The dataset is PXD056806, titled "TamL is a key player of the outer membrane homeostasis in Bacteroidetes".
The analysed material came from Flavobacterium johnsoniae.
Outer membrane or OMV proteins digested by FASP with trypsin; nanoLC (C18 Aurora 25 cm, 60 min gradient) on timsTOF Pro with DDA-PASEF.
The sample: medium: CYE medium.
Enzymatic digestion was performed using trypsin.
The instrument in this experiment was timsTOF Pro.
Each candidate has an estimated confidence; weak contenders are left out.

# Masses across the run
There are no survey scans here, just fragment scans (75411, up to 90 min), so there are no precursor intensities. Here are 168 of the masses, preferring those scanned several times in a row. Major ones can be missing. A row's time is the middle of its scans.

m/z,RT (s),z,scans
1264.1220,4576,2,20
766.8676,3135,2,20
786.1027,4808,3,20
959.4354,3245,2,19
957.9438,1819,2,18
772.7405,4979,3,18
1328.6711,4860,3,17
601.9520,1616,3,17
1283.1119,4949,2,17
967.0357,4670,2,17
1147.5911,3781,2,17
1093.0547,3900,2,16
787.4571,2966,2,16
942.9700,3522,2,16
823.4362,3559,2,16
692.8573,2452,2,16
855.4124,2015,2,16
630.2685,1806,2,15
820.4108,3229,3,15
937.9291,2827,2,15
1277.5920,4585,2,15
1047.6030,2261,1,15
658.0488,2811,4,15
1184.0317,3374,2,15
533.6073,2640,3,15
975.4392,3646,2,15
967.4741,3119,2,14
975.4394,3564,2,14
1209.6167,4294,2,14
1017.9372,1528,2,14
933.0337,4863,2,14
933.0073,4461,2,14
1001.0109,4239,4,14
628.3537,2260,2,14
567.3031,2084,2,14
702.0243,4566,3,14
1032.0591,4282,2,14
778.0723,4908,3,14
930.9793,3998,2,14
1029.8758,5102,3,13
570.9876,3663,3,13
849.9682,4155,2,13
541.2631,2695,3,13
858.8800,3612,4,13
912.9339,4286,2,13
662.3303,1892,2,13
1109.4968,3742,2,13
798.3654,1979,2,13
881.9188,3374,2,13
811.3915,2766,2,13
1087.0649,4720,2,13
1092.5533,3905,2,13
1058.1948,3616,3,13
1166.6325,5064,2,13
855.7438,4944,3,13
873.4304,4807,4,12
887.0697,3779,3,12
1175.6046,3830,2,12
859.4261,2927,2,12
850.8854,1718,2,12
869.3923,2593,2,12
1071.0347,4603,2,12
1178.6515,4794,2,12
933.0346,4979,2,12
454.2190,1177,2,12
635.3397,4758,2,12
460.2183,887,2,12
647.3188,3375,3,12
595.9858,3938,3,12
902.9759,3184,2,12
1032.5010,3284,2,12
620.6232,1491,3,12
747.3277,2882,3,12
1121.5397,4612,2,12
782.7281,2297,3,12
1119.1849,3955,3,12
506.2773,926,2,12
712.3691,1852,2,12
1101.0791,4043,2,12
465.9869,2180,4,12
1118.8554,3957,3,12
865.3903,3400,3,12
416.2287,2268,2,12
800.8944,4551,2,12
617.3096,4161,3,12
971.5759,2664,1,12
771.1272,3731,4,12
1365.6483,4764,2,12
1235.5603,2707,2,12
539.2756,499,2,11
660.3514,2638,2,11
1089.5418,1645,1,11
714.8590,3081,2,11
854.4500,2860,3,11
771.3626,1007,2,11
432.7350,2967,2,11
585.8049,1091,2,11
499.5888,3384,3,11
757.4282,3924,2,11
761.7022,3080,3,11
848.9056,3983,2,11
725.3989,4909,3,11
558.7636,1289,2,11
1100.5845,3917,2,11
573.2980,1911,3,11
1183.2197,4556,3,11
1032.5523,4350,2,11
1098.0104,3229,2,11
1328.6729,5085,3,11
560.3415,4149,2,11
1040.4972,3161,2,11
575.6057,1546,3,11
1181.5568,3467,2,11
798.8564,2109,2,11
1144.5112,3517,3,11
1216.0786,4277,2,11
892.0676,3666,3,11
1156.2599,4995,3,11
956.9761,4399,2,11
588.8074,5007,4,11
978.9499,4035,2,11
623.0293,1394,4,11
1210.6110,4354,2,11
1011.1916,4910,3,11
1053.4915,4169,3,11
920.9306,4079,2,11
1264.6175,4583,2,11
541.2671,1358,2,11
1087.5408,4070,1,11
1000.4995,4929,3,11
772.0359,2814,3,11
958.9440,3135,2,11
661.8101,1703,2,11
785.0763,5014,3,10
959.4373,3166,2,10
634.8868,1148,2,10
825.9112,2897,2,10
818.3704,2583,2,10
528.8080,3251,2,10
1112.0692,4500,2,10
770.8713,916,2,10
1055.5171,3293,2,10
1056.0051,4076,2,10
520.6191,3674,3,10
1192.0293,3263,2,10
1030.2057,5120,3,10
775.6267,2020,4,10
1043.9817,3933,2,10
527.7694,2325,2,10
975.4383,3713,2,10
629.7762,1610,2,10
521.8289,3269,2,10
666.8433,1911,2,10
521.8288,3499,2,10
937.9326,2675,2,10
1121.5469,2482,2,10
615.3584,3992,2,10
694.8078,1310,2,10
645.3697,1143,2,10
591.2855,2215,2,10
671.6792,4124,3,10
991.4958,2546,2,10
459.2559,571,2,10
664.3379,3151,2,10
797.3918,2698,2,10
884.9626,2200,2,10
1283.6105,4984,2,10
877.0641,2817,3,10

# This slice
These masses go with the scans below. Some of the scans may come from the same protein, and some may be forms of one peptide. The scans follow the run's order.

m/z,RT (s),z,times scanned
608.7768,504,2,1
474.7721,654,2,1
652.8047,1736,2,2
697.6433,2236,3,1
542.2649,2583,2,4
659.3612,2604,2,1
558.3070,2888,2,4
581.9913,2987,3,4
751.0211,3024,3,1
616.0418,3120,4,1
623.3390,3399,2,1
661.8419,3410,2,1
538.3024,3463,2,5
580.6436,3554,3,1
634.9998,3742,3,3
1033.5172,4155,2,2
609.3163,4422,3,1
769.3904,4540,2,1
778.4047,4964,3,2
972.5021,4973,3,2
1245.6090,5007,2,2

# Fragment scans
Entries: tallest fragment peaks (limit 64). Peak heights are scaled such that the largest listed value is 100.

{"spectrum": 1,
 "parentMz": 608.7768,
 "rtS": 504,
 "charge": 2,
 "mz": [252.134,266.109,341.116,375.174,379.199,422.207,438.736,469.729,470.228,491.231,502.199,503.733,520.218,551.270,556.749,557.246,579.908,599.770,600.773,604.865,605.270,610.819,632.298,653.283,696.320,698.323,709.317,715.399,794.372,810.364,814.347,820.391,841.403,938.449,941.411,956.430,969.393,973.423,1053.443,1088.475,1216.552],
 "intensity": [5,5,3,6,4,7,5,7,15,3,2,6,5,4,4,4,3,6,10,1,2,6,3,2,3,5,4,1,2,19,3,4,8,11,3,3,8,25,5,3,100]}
Identified fragments: 379.199 -> a(3); 551.270 -> y(9)^2; 599.770 -> prec-18^2; 696.320 -> y(6); 709.317 -> b(6); 810.364 -> y(7); 941.411 -> b(8); 973.423 -> y(8); 1216.552 -> prec
Likeliest peptide: DKYNSTMTEK - firm
From: Uncharacterized protein (SAMN05444388_101899, A0A1M5HKM5)

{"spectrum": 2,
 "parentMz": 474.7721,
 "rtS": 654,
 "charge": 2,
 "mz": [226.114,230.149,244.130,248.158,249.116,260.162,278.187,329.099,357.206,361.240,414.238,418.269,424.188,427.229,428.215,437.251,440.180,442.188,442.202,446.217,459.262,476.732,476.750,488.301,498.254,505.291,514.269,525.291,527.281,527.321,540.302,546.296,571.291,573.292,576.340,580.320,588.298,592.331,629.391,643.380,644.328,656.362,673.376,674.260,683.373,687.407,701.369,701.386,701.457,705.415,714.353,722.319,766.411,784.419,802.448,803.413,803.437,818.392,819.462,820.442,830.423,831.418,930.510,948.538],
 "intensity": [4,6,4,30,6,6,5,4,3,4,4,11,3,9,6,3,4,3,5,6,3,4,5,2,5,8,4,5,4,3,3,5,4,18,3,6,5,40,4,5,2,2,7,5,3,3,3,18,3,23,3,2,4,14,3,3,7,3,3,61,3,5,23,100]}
Identified fragments: 230.149 -> y(2)-18; 244.130 -> b(2); 248.158 -> y(2); 361.240 -> y(3); 418.269 -> y(4); 505.291 -> y(5); 588.298 -> b(6); 592.331 -> y(6); 683.373 -> b(7)-18; 687.407 -> y(7)-18; 701.386 -> b(7); 705.415 -> y(7); 784.419 -> b(8)-18; 803.413 -> y(8)-17; 820.442 -> y(8); 948.538 -> prec
Likeliest peptide: KDISSGLTK - firm
From: DNA helicase RecQ (Fjoh_0281, A5FNA4)

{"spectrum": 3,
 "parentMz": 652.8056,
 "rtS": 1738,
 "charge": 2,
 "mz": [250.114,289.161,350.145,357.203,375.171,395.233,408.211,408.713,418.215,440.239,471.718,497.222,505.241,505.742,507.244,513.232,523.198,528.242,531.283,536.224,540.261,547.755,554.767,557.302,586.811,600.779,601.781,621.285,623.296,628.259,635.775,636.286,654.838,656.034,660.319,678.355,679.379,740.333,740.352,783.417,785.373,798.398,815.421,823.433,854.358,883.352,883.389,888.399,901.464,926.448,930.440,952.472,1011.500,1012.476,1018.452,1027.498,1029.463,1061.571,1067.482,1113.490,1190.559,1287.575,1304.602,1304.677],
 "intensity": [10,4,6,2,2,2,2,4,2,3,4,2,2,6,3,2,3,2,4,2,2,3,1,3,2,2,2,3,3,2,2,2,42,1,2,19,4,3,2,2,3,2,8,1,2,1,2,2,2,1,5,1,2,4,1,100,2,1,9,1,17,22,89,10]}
Identified fragments: 250.114 -> a(2); 289.161 -> y(2); 350.145 -> internal PDH; 375.171 -> b(3); 408.211 -> y(6)^2; 505.241 -> y(8)-18^2; 505.742 -> y(8)-17^2; 531.283 -> y(4); 678.355 -> y(5); 798.398 -> y(6)-17; 815.421 -> y(6); 930.440 -> y(7); 1027.498 -> y(8); 1190.559 -> y(9); 1304.602 -> prec
Likeliest peptide: NYPDHFIENR - firm
From: Glycosyltransferase family 4 (Fjoh_1038, A5FL46)

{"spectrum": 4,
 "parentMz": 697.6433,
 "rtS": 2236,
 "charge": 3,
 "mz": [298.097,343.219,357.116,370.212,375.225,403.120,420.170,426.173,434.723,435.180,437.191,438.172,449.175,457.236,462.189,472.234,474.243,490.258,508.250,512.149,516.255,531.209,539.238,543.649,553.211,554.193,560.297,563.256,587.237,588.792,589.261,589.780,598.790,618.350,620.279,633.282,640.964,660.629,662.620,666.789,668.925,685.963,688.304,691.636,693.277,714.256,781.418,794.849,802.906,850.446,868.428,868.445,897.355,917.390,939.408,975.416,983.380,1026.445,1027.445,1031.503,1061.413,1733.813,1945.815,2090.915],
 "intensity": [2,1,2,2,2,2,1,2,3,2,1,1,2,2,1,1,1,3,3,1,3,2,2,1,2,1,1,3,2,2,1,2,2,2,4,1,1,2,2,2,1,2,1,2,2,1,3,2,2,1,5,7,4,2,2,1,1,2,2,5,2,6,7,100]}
Identified fragments: 357.116 -> b(7)^2; 375.225 -> y(3); 434.723 -> y(7)^2; 449.175 -> b(9)^2; 472.234 -> y(4)-18; 490.258 -> y(4); 516.255 -> y(8)^2; 588.792 -> y(9)-18^2; 618.350 -> y(5); 691.636 -> prec-18^3; 781.418 -> y(6); 850.446 -> y(7)-18; 868.445 -> y(7); 897.355 -> b(9); 1031.503 -> y(8); 2090.915 -> prec
Likeliest peptide: DGGEGHC(cam)LAYYSYKDVEK - good
From: DNA helicase RecQ (Fjoh_0281, A5FNA4)

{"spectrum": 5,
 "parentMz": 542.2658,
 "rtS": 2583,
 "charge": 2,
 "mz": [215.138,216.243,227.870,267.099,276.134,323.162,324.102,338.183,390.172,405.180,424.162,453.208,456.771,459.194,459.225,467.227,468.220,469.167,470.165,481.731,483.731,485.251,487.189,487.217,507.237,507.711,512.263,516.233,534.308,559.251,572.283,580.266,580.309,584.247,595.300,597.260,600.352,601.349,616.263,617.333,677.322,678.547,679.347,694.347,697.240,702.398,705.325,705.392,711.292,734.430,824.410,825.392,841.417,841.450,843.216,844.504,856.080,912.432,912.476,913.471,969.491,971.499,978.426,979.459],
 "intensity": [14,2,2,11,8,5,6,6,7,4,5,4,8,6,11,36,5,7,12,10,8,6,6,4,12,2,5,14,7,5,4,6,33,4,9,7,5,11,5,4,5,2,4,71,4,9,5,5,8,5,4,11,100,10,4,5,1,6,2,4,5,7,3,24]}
Identified fragments: 276.134 -> internal GAF; 338.183 -> y(2); 390.172 -> b(4); 467.227 -> y(3); 485.251 -> y(8)^2; 487.189 -> b(5)-17; 580.309 -> y(4); 677.322 -> y(5)-17; 694.347 -> y(5); 824.410 -> y(6)-17; 841.417 -> y(6); 912.476 -> y(7); 969.491 -> y(8)
Likeliest peptide: NGAFNIEYR - firm
From: 16S rRNA (Cytosine967-C5)-methyltransferase (SAMN05444388_102336, A0A1M5J1I5)

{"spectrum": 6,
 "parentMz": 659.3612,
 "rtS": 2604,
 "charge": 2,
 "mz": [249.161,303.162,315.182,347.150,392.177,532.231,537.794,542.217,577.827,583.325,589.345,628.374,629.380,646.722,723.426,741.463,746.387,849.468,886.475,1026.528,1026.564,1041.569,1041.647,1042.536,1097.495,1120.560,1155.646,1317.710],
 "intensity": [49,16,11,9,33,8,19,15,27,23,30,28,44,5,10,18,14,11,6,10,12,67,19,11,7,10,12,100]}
Identified fragments: 249.161 -> a(2); 392.177 -> b(3); 577.827 -> y(10)^2; 628.374 -> y(5); 741.463 -> y(6); 1041.569 -> y(9); 1317.710 -> prec
Likeliest peptide: YIDANIPDKIR - firm
From: Uncharacterized iron-regulated membrane protein (SAMN05444388_10723, A0A1M5QHB0)

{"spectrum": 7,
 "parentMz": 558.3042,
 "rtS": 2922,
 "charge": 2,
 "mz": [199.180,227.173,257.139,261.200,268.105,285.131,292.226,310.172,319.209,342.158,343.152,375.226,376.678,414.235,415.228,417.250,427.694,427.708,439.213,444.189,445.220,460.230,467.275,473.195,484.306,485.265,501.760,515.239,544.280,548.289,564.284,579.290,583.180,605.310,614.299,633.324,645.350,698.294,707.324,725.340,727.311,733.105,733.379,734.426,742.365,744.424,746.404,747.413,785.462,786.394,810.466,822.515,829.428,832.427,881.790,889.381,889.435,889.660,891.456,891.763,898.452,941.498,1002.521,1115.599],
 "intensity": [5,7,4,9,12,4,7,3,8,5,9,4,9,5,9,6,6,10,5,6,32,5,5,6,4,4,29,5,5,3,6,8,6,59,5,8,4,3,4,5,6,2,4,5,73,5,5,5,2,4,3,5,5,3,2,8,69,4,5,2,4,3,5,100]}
Identified fragments: 199.180 -> a(2); 227.173 -> b(2); 342.158 -> internal FHG; 417.250 -> y(3); 439.213 -> internal HGML; 445.220 -> y(7)^2; 473.195 -> internal FHGM; 501.760 -> y(8)^2; 548.289 -> y(4); 605.310 -> y(5); 725.340 -> y(6)-17; 742.365 -> y(6); 889.435 -> y(7); 941.498 -> b(8); 1002.521 -> y(8); 1115.599 -> prec
Likeliest peptide: IIFHGMLER - firm
From: Glycosyltransferase family 4 (Fjoh_1038, A5FL46)
Probable co-eluting peptide: KGDLTGAVSTISGNDLK, charge 3, m/z 559.30; its peaks: 375.226 -> y(3); 414.235 -> b(4); 633.324 -> y(6); 746.404 -> y(7)

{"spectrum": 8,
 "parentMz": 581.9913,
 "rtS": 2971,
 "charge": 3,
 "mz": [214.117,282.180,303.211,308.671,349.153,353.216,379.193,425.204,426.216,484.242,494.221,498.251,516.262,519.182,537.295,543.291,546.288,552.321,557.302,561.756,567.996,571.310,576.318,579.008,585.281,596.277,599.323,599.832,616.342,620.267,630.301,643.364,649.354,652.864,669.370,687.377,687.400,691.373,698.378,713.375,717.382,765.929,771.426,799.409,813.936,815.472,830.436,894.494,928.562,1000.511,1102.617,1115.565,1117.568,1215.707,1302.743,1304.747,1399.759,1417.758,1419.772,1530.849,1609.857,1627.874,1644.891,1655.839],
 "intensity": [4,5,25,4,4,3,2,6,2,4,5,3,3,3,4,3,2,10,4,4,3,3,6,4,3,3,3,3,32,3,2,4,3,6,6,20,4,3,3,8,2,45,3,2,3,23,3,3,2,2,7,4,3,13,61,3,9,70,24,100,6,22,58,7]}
Identified fragments: 214.117 -> b(2); 303.211 -> y(2); 308.671 -> y(5)^2; 425.204 -> b(4)-17; 543.291 -> y(10)-17^2; 576.318 -> prec-17^3; 599.323 -> y(5)-17; 599.832 -> y(11)-17^2; 616.342 -> y(5); 643.364 -> y(12)-17^2; 669.370 -> y(6)-18; 687.377 -> y(6); 765.929 -> y(14)^2; 813.936 -> y(15)-18^2; 815.472 -> y(7); 928.562 -> y(8); 1102.617 -> y(10); 1215.707 -> y(11); 1302.743 -> y(12); 1399.759 -> y(13)-18; 1417.758 -> y(13); 1530.849 -> y(14); 1627.874 -> y(15)-17; 1644.891 -> y(15)
Likeliest peptide: VNLDSLSSLKAPTDKR - firm
From: Lipoprotein (SAMN05444388_101765, A0A1M5H9Y4)

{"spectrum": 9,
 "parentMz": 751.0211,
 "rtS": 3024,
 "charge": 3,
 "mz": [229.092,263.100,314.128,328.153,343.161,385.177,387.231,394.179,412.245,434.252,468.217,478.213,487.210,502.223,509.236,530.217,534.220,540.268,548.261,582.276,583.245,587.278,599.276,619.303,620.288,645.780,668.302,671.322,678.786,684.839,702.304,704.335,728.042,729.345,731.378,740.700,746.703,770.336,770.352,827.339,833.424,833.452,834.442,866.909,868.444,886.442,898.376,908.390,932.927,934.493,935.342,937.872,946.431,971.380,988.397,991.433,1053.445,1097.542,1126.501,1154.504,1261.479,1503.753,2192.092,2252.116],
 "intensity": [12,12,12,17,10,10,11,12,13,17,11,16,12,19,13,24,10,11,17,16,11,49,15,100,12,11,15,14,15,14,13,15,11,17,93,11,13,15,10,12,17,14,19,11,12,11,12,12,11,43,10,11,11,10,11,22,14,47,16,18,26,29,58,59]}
Identified fragments: 229.092 -> b(2); 502.223 -> b(5); 540.268 -> y(10)-18^2; 548.261 -> y(5); 619.303 -> y(6); 833.424 -> y(8); 866.909 -> y(16)-17^2; 934.493 -> y(9); 991.433 -> b(10); 1097.542 -> y(10); 1126.501 -> a(11); 1154.504 -> b(11)
Likeliest peptide: NNVSSTTTEGYYTTLADAQSK - good
From: T9SS type B sorting domain-containing protein (Fjoh_4934, A5FA40)

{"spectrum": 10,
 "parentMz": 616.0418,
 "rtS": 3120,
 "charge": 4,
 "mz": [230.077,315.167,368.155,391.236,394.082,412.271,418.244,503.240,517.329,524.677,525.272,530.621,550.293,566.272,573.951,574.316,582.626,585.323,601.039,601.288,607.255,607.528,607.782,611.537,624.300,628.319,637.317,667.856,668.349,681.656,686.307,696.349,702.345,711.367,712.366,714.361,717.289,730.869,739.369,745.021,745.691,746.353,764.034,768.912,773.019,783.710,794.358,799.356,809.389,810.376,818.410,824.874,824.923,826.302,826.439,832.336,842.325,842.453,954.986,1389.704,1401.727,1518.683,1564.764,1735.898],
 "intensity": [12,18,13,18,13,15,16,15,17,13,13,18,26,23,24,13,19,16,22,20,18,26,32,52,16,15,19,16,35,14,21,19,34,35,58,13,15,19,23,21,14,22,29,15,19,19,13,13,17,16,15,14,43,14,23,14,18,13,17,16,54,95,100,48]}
Identified fragments: 230.077 -> b(3); 517.329 -> y(4); 611.537 -> prec-18^4; 818.410 -> y(13)^2; 826.302 -> b(8); 842.453 -> y(7)-18; 954.986 -> y(15)^2; 1401.727 -> y(11); 1564.764 -> y(12)
Likeliest peptide: DGGEGHC(cam)LAYYSYKDVEKLEK - good
From: DNA helicase RecQ (Fjoh_0281, A5FNA4)

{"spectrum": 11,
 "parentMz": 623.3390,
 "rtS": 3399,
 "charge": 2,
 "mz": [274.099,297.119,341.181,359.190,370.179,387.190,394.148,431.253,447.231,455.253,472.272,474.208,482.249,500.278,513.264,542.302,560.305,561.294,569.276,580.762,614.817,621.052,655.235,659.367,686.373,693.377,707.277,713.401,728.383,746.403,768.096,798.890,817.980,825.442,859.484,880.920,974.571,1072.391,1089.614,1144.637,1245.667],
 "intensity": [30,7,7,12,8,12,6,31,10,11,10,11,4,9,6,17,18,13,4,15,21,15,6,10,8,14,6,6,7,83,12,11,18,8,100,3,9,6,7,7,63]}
Identified fragments: 274.099 -> b(3); 359.190 -> a(4); 387.190 -> b(4); 431.253 -> y(5); 500.278 -> b(5); 542.302 -> y(6)-18; 560.305 -> y(6); 614.817 -> prec-17^2; 659.367 -> y(7); 686.373 -> b(7); 728.383 -> y(8)-18; 746.403 -> y(8); 859.484 -> y(9); 1144.637 -> y(12); 1245.667 -> prec
Likeliest peptide: TGDILSVEGGLGK - firm
From: Uncharacterized conserved protein (SAMN05444388_101791, A0A1M6Q3G6)

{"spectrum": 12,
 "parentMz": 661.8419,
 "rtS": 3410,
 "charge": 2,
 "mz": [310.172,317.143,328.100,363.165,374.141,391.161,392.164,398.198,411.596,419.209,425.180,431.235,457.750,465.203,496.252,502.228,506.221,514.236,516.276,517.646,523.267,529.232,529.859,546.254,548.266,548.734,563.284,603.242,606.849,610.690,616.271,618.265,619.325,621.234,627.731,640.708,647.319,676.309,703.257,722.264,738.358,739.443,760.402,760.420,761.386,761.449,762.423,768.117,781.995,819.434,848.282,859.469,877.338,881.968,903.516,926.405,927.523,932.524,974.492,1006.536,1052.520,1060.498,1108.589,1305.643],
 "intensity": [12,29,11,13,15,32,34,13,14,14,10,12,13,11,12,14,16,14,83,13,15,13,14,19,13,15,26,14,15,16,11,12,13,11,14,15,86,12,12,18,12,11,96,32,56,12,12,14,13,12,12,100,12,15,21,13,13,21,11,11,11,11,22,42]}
Identified fragments: 317.143 -> b(3); 363.165 -> internal NTF; 516.276 -> y(6); 546.254 -> b(5)-17; 563.284 -> b(5); 647.319 -> y(7); 760.402 -> y(8); 859.469 -> y(9); 1006.536 -> y(10)
Likeliest peptide: TNTFVIMPTGGGK - good
From: DNA helicase RecQ (Fjoh_0281, A5FNA4)

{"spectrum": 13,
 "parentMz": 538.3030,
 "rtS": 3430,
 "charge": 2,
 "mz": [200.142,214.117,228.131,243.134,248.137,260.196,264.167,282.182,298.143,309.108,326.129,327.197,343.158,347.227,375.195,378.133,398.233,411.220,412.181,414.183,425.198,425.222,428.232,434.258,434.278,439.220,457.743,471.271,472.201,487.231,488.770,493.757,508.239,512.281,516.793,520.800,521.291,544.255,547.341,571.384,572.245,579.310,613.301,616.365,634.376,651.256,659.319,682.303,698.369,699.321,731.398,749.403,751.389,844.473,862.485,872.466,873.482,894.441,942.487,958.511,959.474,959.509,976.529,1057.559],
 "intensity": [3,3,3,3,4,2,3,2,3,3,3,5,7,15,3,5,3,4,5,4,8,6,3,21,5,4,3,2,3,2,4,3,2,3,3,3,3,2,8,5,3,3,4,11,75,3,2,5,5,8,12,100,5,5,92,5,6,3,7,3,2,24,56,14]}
Against scan 8, this peptide measures about 668.36 Da lighter. Recurring here: scan 8's b(2). Shifted by that mass: scan 8's y(8) to 260.196 (y(2) here), y(10) to 434.258 (y(4) here), y(11) to 547.341 (y(5) here), y(12) to 634.376 (y(6) here), y(13) to 749.403 (y(7) here).
Identified fragments: 214.117 -> b(2); 260.196 -> y(2); 327.197 -> b(3); 343.158 -> internal NLD; 347.227 -> y(3); 425.198 -> b(4)-17; 434.258 -> y(4); 488.770 -> y(9)^2; 547.341 -> y(5); 616.365 -> y(6)-18; 634.376 -> y(6); 731.398 -> y(7)-18; 749.403 -> y(7); 844.473 -> y(8)-18; 862.485 -> y(8); 958.511 -> y(9)-18; 959.509 -> y(9)-17; 976.529 -> y(9)
Likeliest peptide: VNLDSLSSLK - firm
From: Lipoprotein (SAMN05444388_101765, A0A1M5H9Y4)

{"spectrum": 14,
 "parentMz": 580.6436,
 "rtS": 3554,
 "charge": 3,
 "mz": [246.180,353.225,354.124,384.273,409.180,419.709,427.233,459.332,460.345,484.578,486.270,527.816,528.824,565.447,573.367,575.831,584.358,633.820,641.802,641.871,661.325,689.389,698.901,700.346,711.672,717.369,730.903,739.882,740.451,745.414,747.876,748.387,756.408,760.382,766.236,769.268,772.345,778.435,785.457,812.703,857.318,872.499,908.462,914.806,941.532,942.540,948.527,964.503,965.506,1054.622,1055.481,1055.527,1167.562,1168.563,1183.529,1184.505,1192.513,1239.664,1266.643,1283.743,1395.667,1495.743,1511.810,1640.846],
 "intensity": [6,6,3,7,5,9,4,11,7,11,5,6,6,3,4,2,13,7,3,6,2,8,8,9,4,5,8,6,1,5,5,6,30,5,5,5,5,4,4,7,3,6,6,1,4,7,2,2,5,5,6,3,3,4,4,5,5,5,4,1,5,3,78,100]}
Identified fragments: 246.180 -> y(2); 527.816 -> y(9)^2; 573.367 -> y(5); 584.358 -> y(10)^2; 641.802 -> b(11)^2; 641.871 -> y(11)^2; 698.901 -> y(12)^2; 747.876 -> b(13)^2; 756.408 -> y(13)^2; 941.532 -> y(8); 1054.622 -> y(9); 1167.562 -> b(10); 1168.563 -> b(10)+i; 1395.667 -> b(12); 1511.810 -> y(13); 1640.846 -> y(14)
Likeliest peptide: VEDNDIIRPDDLVVK - firm
From: DNA helicase RecQ (Fjoh_0281, A5FNA4)

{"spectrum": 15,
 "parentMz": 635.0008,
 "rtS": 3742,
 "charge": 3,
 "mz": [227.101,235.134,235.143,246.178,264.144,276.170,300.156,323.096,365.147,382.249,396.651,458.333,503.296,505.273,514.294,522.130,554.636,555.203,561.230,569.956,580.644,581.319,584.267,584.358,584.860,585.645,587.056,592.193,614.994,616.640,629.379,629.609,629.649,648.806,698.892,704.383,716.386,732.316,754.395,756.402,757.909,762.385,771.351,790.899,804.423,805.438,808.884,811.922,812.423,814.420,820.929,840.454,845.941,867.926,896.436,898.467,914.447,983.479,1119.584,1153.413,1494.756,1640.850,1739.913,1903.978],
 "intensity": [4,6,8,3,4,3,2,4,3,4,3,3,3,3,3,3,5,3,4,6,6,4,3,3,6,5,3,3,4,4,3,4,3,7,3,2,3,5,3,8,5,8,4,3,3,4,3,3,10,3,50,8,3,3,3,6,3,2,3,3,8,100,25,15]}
Compared with scan 14, the neutral mass is about 163.07 Da heavier. The peaks in common include that scan's y(2), y(10)^2, y(12)^2, y(13)^2 and y(14).
Identified fragments: 235.143 -> a(2); 246.178 -> y(2); 458.333 -> y(4); 580.644 -> y(15)^3; 584.358 -> y(10)^2; 698.892 -> y(12)^2; 756.402 -> y(13)^2; 771.351 -> b(13)-17^2; 811.922 -> y(14)-18^2; 812.423 -> y(14)-17^2; 820.929 -> y(14)^2; 1640.850 -> y(14); 1739.913 -> y(15)
Likeliest peptide: YVEDNDIIRPDDLVVK - good
From: DNA helicase RecQ (Fjoh_0281, A5FNA4)

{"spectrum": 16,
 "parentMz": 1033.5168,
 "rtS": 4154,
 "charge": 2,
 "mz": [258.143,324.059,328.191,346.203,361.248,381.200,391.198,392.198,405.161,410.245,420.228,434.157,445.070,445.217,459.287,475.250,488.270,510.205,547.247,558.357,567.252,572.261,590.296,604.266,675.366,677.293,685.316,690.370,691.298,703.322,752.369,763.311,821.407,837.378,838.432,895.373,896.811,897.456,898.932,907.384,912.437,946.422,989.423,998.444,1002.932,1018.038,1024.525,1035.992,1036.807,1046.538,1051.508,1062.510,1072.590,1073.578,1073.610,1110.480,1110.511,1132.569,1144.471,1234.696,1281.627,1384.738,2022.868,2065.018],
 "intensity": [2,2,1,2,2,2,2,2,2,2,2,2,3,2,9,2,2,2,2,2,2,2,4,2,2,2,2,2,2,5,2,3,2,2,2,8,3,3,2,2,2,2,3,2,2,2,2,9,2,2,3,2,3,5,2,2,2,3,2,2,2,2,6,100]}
Identified fragments: 258.143 -> y(2)-17; 346.203 -> y(3); 434.157 -> b(3); 459.287 -> y(4); 547.247 -> b(4); 558.357 -> y(5); 604.266 -> b(5); 895.373 -> b(8); 1024.525 -> prec-18^2; 1072.590 -> y(11)
Likeliest peptide: IC(cam)C(cam)IGAGYVGGPTMAVIAQK - good
From: UDP-glucose 6-dehydrogenase (Fjoh_0358, A5FN20)

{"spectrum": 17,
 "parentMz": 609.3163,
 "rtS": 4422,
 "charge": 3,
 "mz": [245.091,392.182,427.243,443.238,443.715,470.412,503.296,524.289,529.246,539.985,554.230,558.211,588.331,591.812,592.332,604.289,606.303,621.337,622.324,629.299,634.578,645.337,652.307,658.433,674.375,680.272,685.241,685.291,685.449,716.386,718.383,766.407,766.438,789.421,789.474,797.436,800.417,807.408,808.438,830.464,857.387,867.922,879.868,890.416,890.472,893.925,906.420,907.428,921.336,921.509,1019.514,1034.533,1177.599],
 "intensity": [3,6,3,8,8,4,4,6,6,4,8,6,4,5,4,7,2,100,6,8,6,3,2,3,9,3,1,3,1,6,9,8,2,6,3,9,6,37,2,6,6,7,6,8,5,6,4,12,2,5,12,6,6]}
Identified fragments: 524.289 -> y(4); 621.337 -> y(5); 807.408 -> y(6); 906.420 -> b(8); 1019.514 -> b(9); 1034.533 -> y(8)
Likeliest peptide: KTDSNVFNIWPYVSR - good
From: Uncharacterized protein (SAMN05444388_101899, A0A1M5HKM5)

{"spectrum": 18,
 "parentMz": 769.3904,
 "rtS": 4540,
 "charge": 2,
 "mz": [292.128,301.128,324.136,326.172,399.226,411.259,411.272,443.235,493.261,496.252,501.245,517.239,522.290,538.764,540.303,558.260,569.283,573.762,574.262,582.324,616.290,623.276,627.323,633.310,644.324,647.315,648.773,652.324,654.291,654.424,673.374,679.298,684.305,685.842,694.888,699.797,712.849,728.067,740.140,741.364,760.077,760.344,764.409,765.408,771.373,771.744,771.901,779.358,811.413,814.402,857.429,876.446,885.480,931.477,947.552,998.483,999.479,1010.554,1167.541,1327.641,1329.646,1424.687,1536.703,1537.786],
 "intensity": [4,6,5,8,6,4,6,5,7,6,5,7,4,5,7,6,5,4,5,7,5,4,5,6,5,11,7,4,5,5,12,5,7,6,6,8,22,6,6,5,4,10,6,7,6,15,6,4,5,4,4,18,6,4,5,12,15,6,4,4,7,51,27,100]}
Identified fragments: 326.172 -> b(3); 522.290 -> b(5)-18; 540.303 -> b(5); 712.849 -> y(12)^2; 998.483 -> y(8); 999.479 -> y(8)+i; 1327.641 -> y(11); 1424.687 -> y(12); 1537.786 -> prec
Likeliest peptide: IPDITPYEFLDSK - good
From: DUF4350 domain-containing protein (SAMN05444388_10632, A0A1M5PTY6)

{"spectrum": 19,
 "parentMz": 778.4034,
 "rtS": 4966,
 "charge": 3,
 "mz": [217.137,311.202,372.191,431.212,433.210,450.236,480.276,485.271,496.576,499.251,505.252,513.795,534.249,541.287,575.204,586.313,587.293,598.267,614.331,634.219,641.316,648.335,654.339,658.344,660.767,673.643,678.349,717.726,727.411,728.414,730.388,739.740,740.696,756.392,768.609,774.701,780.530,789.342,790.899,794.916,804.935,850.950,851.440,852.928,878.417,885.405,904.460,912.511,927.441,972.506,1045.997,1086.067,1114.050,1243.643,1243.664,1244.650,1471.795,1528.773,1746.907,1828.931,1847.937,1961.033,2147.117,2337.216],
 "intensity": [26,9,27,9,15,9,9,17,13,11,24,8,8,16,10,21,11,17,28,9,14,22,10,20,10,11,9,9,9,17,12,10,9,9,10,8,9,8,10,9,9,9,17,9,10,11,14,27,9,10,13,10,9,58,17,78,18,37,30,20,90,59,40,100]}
Identified fragments: none
Likeliest peptide: no reliable match
A peptide near this m/z would explain some peaks: SVGQITAFDVAPAVVM(ox)FLGEHK, charge 3, m/z 778.07; its peaks: 372.191 -> b(4); 485.271 -> b(5); 730.388 -> y(6); 1243.643 -> y(11); 1847.937 -> y(17); 1961.033 -> y(18)

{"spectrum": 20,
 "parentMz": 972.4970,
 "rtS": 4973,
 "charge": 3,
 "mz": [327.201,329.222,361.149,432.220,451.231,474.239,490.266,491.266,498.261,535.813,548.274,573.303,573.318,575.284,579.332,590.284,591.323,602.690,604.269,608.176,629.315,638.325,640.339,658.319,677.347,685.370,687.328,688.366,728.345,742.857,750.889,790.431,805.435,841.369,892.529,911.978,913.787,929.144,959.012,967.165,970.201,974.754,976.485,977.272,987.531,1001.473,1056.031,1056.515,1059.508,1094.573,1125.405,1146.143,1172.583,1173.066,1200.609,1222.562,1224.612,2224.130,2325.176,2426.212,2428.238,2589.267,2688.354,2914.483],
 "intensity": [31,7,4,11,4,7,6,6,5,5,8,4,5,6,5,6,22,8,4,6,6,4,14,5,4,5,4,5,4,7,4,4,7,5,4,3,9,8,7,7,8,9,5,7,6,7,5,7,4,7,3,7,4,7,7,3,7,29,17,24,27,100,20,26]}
Identified fragments: 327.201 -> b(3); 490.266 -> b(4); 573.303 -> b(5)-18; 591.323 -> b(5); 805.435 -> b(7); 1056.031 -> y(19)^2; 2224.130 -> y(20); 2325.176 -> y(21); 2426.212 -> y(22); 2589.267 -> y(23); 2688.354 -> y(24)
Likeliest peptide: NLVYTTIDSLNAIFNEGEYADKVVAR - tentative
From: 16S rRNA (Cytosine967-C5)-methyltransferase (SAMN05444388_102336, A0A1M5J1I5), if the peptide is right

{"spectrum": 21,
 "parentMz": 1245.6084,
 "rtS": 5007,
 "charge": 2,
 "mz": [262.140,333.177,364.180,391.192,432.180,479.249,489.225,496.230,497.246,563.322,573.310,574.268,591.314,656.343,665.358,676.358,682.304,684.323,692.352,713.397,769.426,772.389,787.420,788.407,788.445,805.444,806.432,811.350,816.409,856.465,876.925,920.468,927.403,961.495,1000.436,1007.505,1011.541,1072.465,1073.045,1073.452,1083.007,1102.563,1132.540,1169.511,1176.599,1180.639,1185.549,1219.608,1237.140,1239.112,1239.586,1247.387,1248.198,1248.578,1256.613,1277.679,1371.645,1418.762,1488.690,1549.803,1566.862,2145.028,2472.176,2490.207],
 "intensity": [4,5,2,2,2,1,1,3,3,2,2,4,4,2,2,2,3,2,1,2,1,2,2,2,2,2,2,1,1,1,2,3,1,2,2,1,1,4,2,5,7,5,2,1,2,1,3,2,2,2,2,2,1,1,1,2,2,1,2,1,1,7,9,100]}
Identified fragments: 262.140 -> y(2); 333.177 -> y(3); 563.322 -> a(5); 573.310 -> b(5)-18; 591.314 -> b(5); 682.304 -> y(6); 692.352 -> b(6); 788.407 -> b(7)-17; 805.444 -> b(7); 811.350 -> y(7); 920.468 -> b(8); 1007.505 -> b(9); 1072.465 -> y(9); 1102.563 -> b(10)-18; 1185.549 -> y(10); 1418.762 -> b(13); 2490.207 -> prec
Likeliest peptide: NLVYTTIDSLNAIFNEGEYADK - firm
From: 16S rRNA (Cytosine967-C5)-methyltransferase (SAMN05444388_102336, A0A1M5J1I5)

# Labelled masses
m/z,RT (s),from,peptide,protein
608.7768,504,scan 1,DKYNSTMTEK,Uncharacterized protein (A0A1M5HKM5)
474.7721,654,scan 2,KDISSGLTK,DNA helicase RecQ (A5FNA4)
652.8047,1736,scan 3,NYPDHFIENR,Glycosyltransferase family 4 (A5FL46)
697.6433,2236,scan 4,DGGEGHC(cam)LAYYSYKDVEK,DNA helicase RecQ (A5FNA4)
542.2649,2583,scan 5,NGAFNIEYR,16S rRNA (Cytosine967-C5)-methyltransferase (A0A1M5J1I5)
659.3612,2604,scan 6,YIDANIPDKIR,Uncharacterized iron-regulated membrane protein (A0A1M5QHB0)
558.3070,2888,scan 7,IIFHGMLER,Glycosyltransferase family 4 (A5FL46)
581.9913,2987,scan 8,VNLDSLSSLKAPTDKR,Lipoprotein (A0A1M5H9Y4)
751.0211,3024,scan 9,NNVSSTTTEGYYTTLADAQSK,T9SS type B sorting domain-containing protein (A5FA40)
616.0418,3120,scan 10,DGGEGHC(cam)LAYYSYKDVEKLEK,DNA helicase RecQ (A5FNA4)
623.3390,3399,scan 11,TGDILSVEGGLGK,Uncharacterized conserved protein (A0A1M6Q3G6)
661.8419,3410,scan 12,TNTFVIMPTGGGK,DNA helicase RecQ (A5FNA4)
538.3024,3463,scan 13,VNLDSLSSLK,Lipoprotein (A0A1M5H9Y4)
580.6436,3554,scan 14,VEDNDIIRPDDLVVK,DNA helicase RecQ (A5FNA4)
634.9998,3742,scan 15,YVEDNDIIRPDDLVVK,DNA helicase RecQ (A5FNA4)
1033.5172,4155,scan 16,IC(cam)C(cam)IGAGYVGGPTMAVIAQK,UDP-glucose 6-dehydrogenase (A5FN20)
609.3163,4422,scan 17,KTDSNVFNIWPYVSR,Uncharacterized protein (A0A1M5HKM5)
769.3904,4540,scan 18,IPDITPYEFLDSK,DUF4350 domain-containing protein (A0A1M5PTY6)
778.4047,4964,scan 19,unassigned,-
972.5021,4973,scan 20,NLVYTTIDSLNAIFNEGEYADKVVAR (uncertain),"16S rRNA (Cytosine967-C5)-methyltransferase (A0A1M5J1I5), if the peptide is right"
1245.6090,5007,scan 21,NLVYTTIDSLNAIFNEGEYADK,16S rRNA (Cytosine967-C5)-methyltransferase (A0A1M5J1I5)

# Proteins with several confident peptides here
- Scans 1 and 17: 2 peptides of Uncharacterized protein (SAMN05444388_101899, A0A1M5HKM5). These scans cover residues 43-52 and 58-72 of its 144 residues.
- Scans 2, 4, 10, 12, 14 and 15: 6 peptides of DNA helicase RecQ (Fjoh_0281, A5FNA4). These scans cover residues 36-48, 107-115, 329-349 and 607-622 of its 731 residues.
- Scans 3 and 7: 2 peptides of Glycosyltransferase family 4 (Fjoh_1038, A5FL46). These scans cover residues 200-209 and 274-282 of its 395 residues.
- Scans 5 and 21: 2 peptides of 16S rRNA (Cytosine967-C5)-methyltransferase (SAMN05444388_102336, A0A1M5J1I5). These scans cover residues 6-27 and 272-280 of its 404 residues. Scan 20 may belong here too.
- Scans 8 and 13: 2 peptides of Lipoprotein (SAMN05444388_101765, A0A1M5H9Y4). These scans cover residues 80-95 of its 141 residues.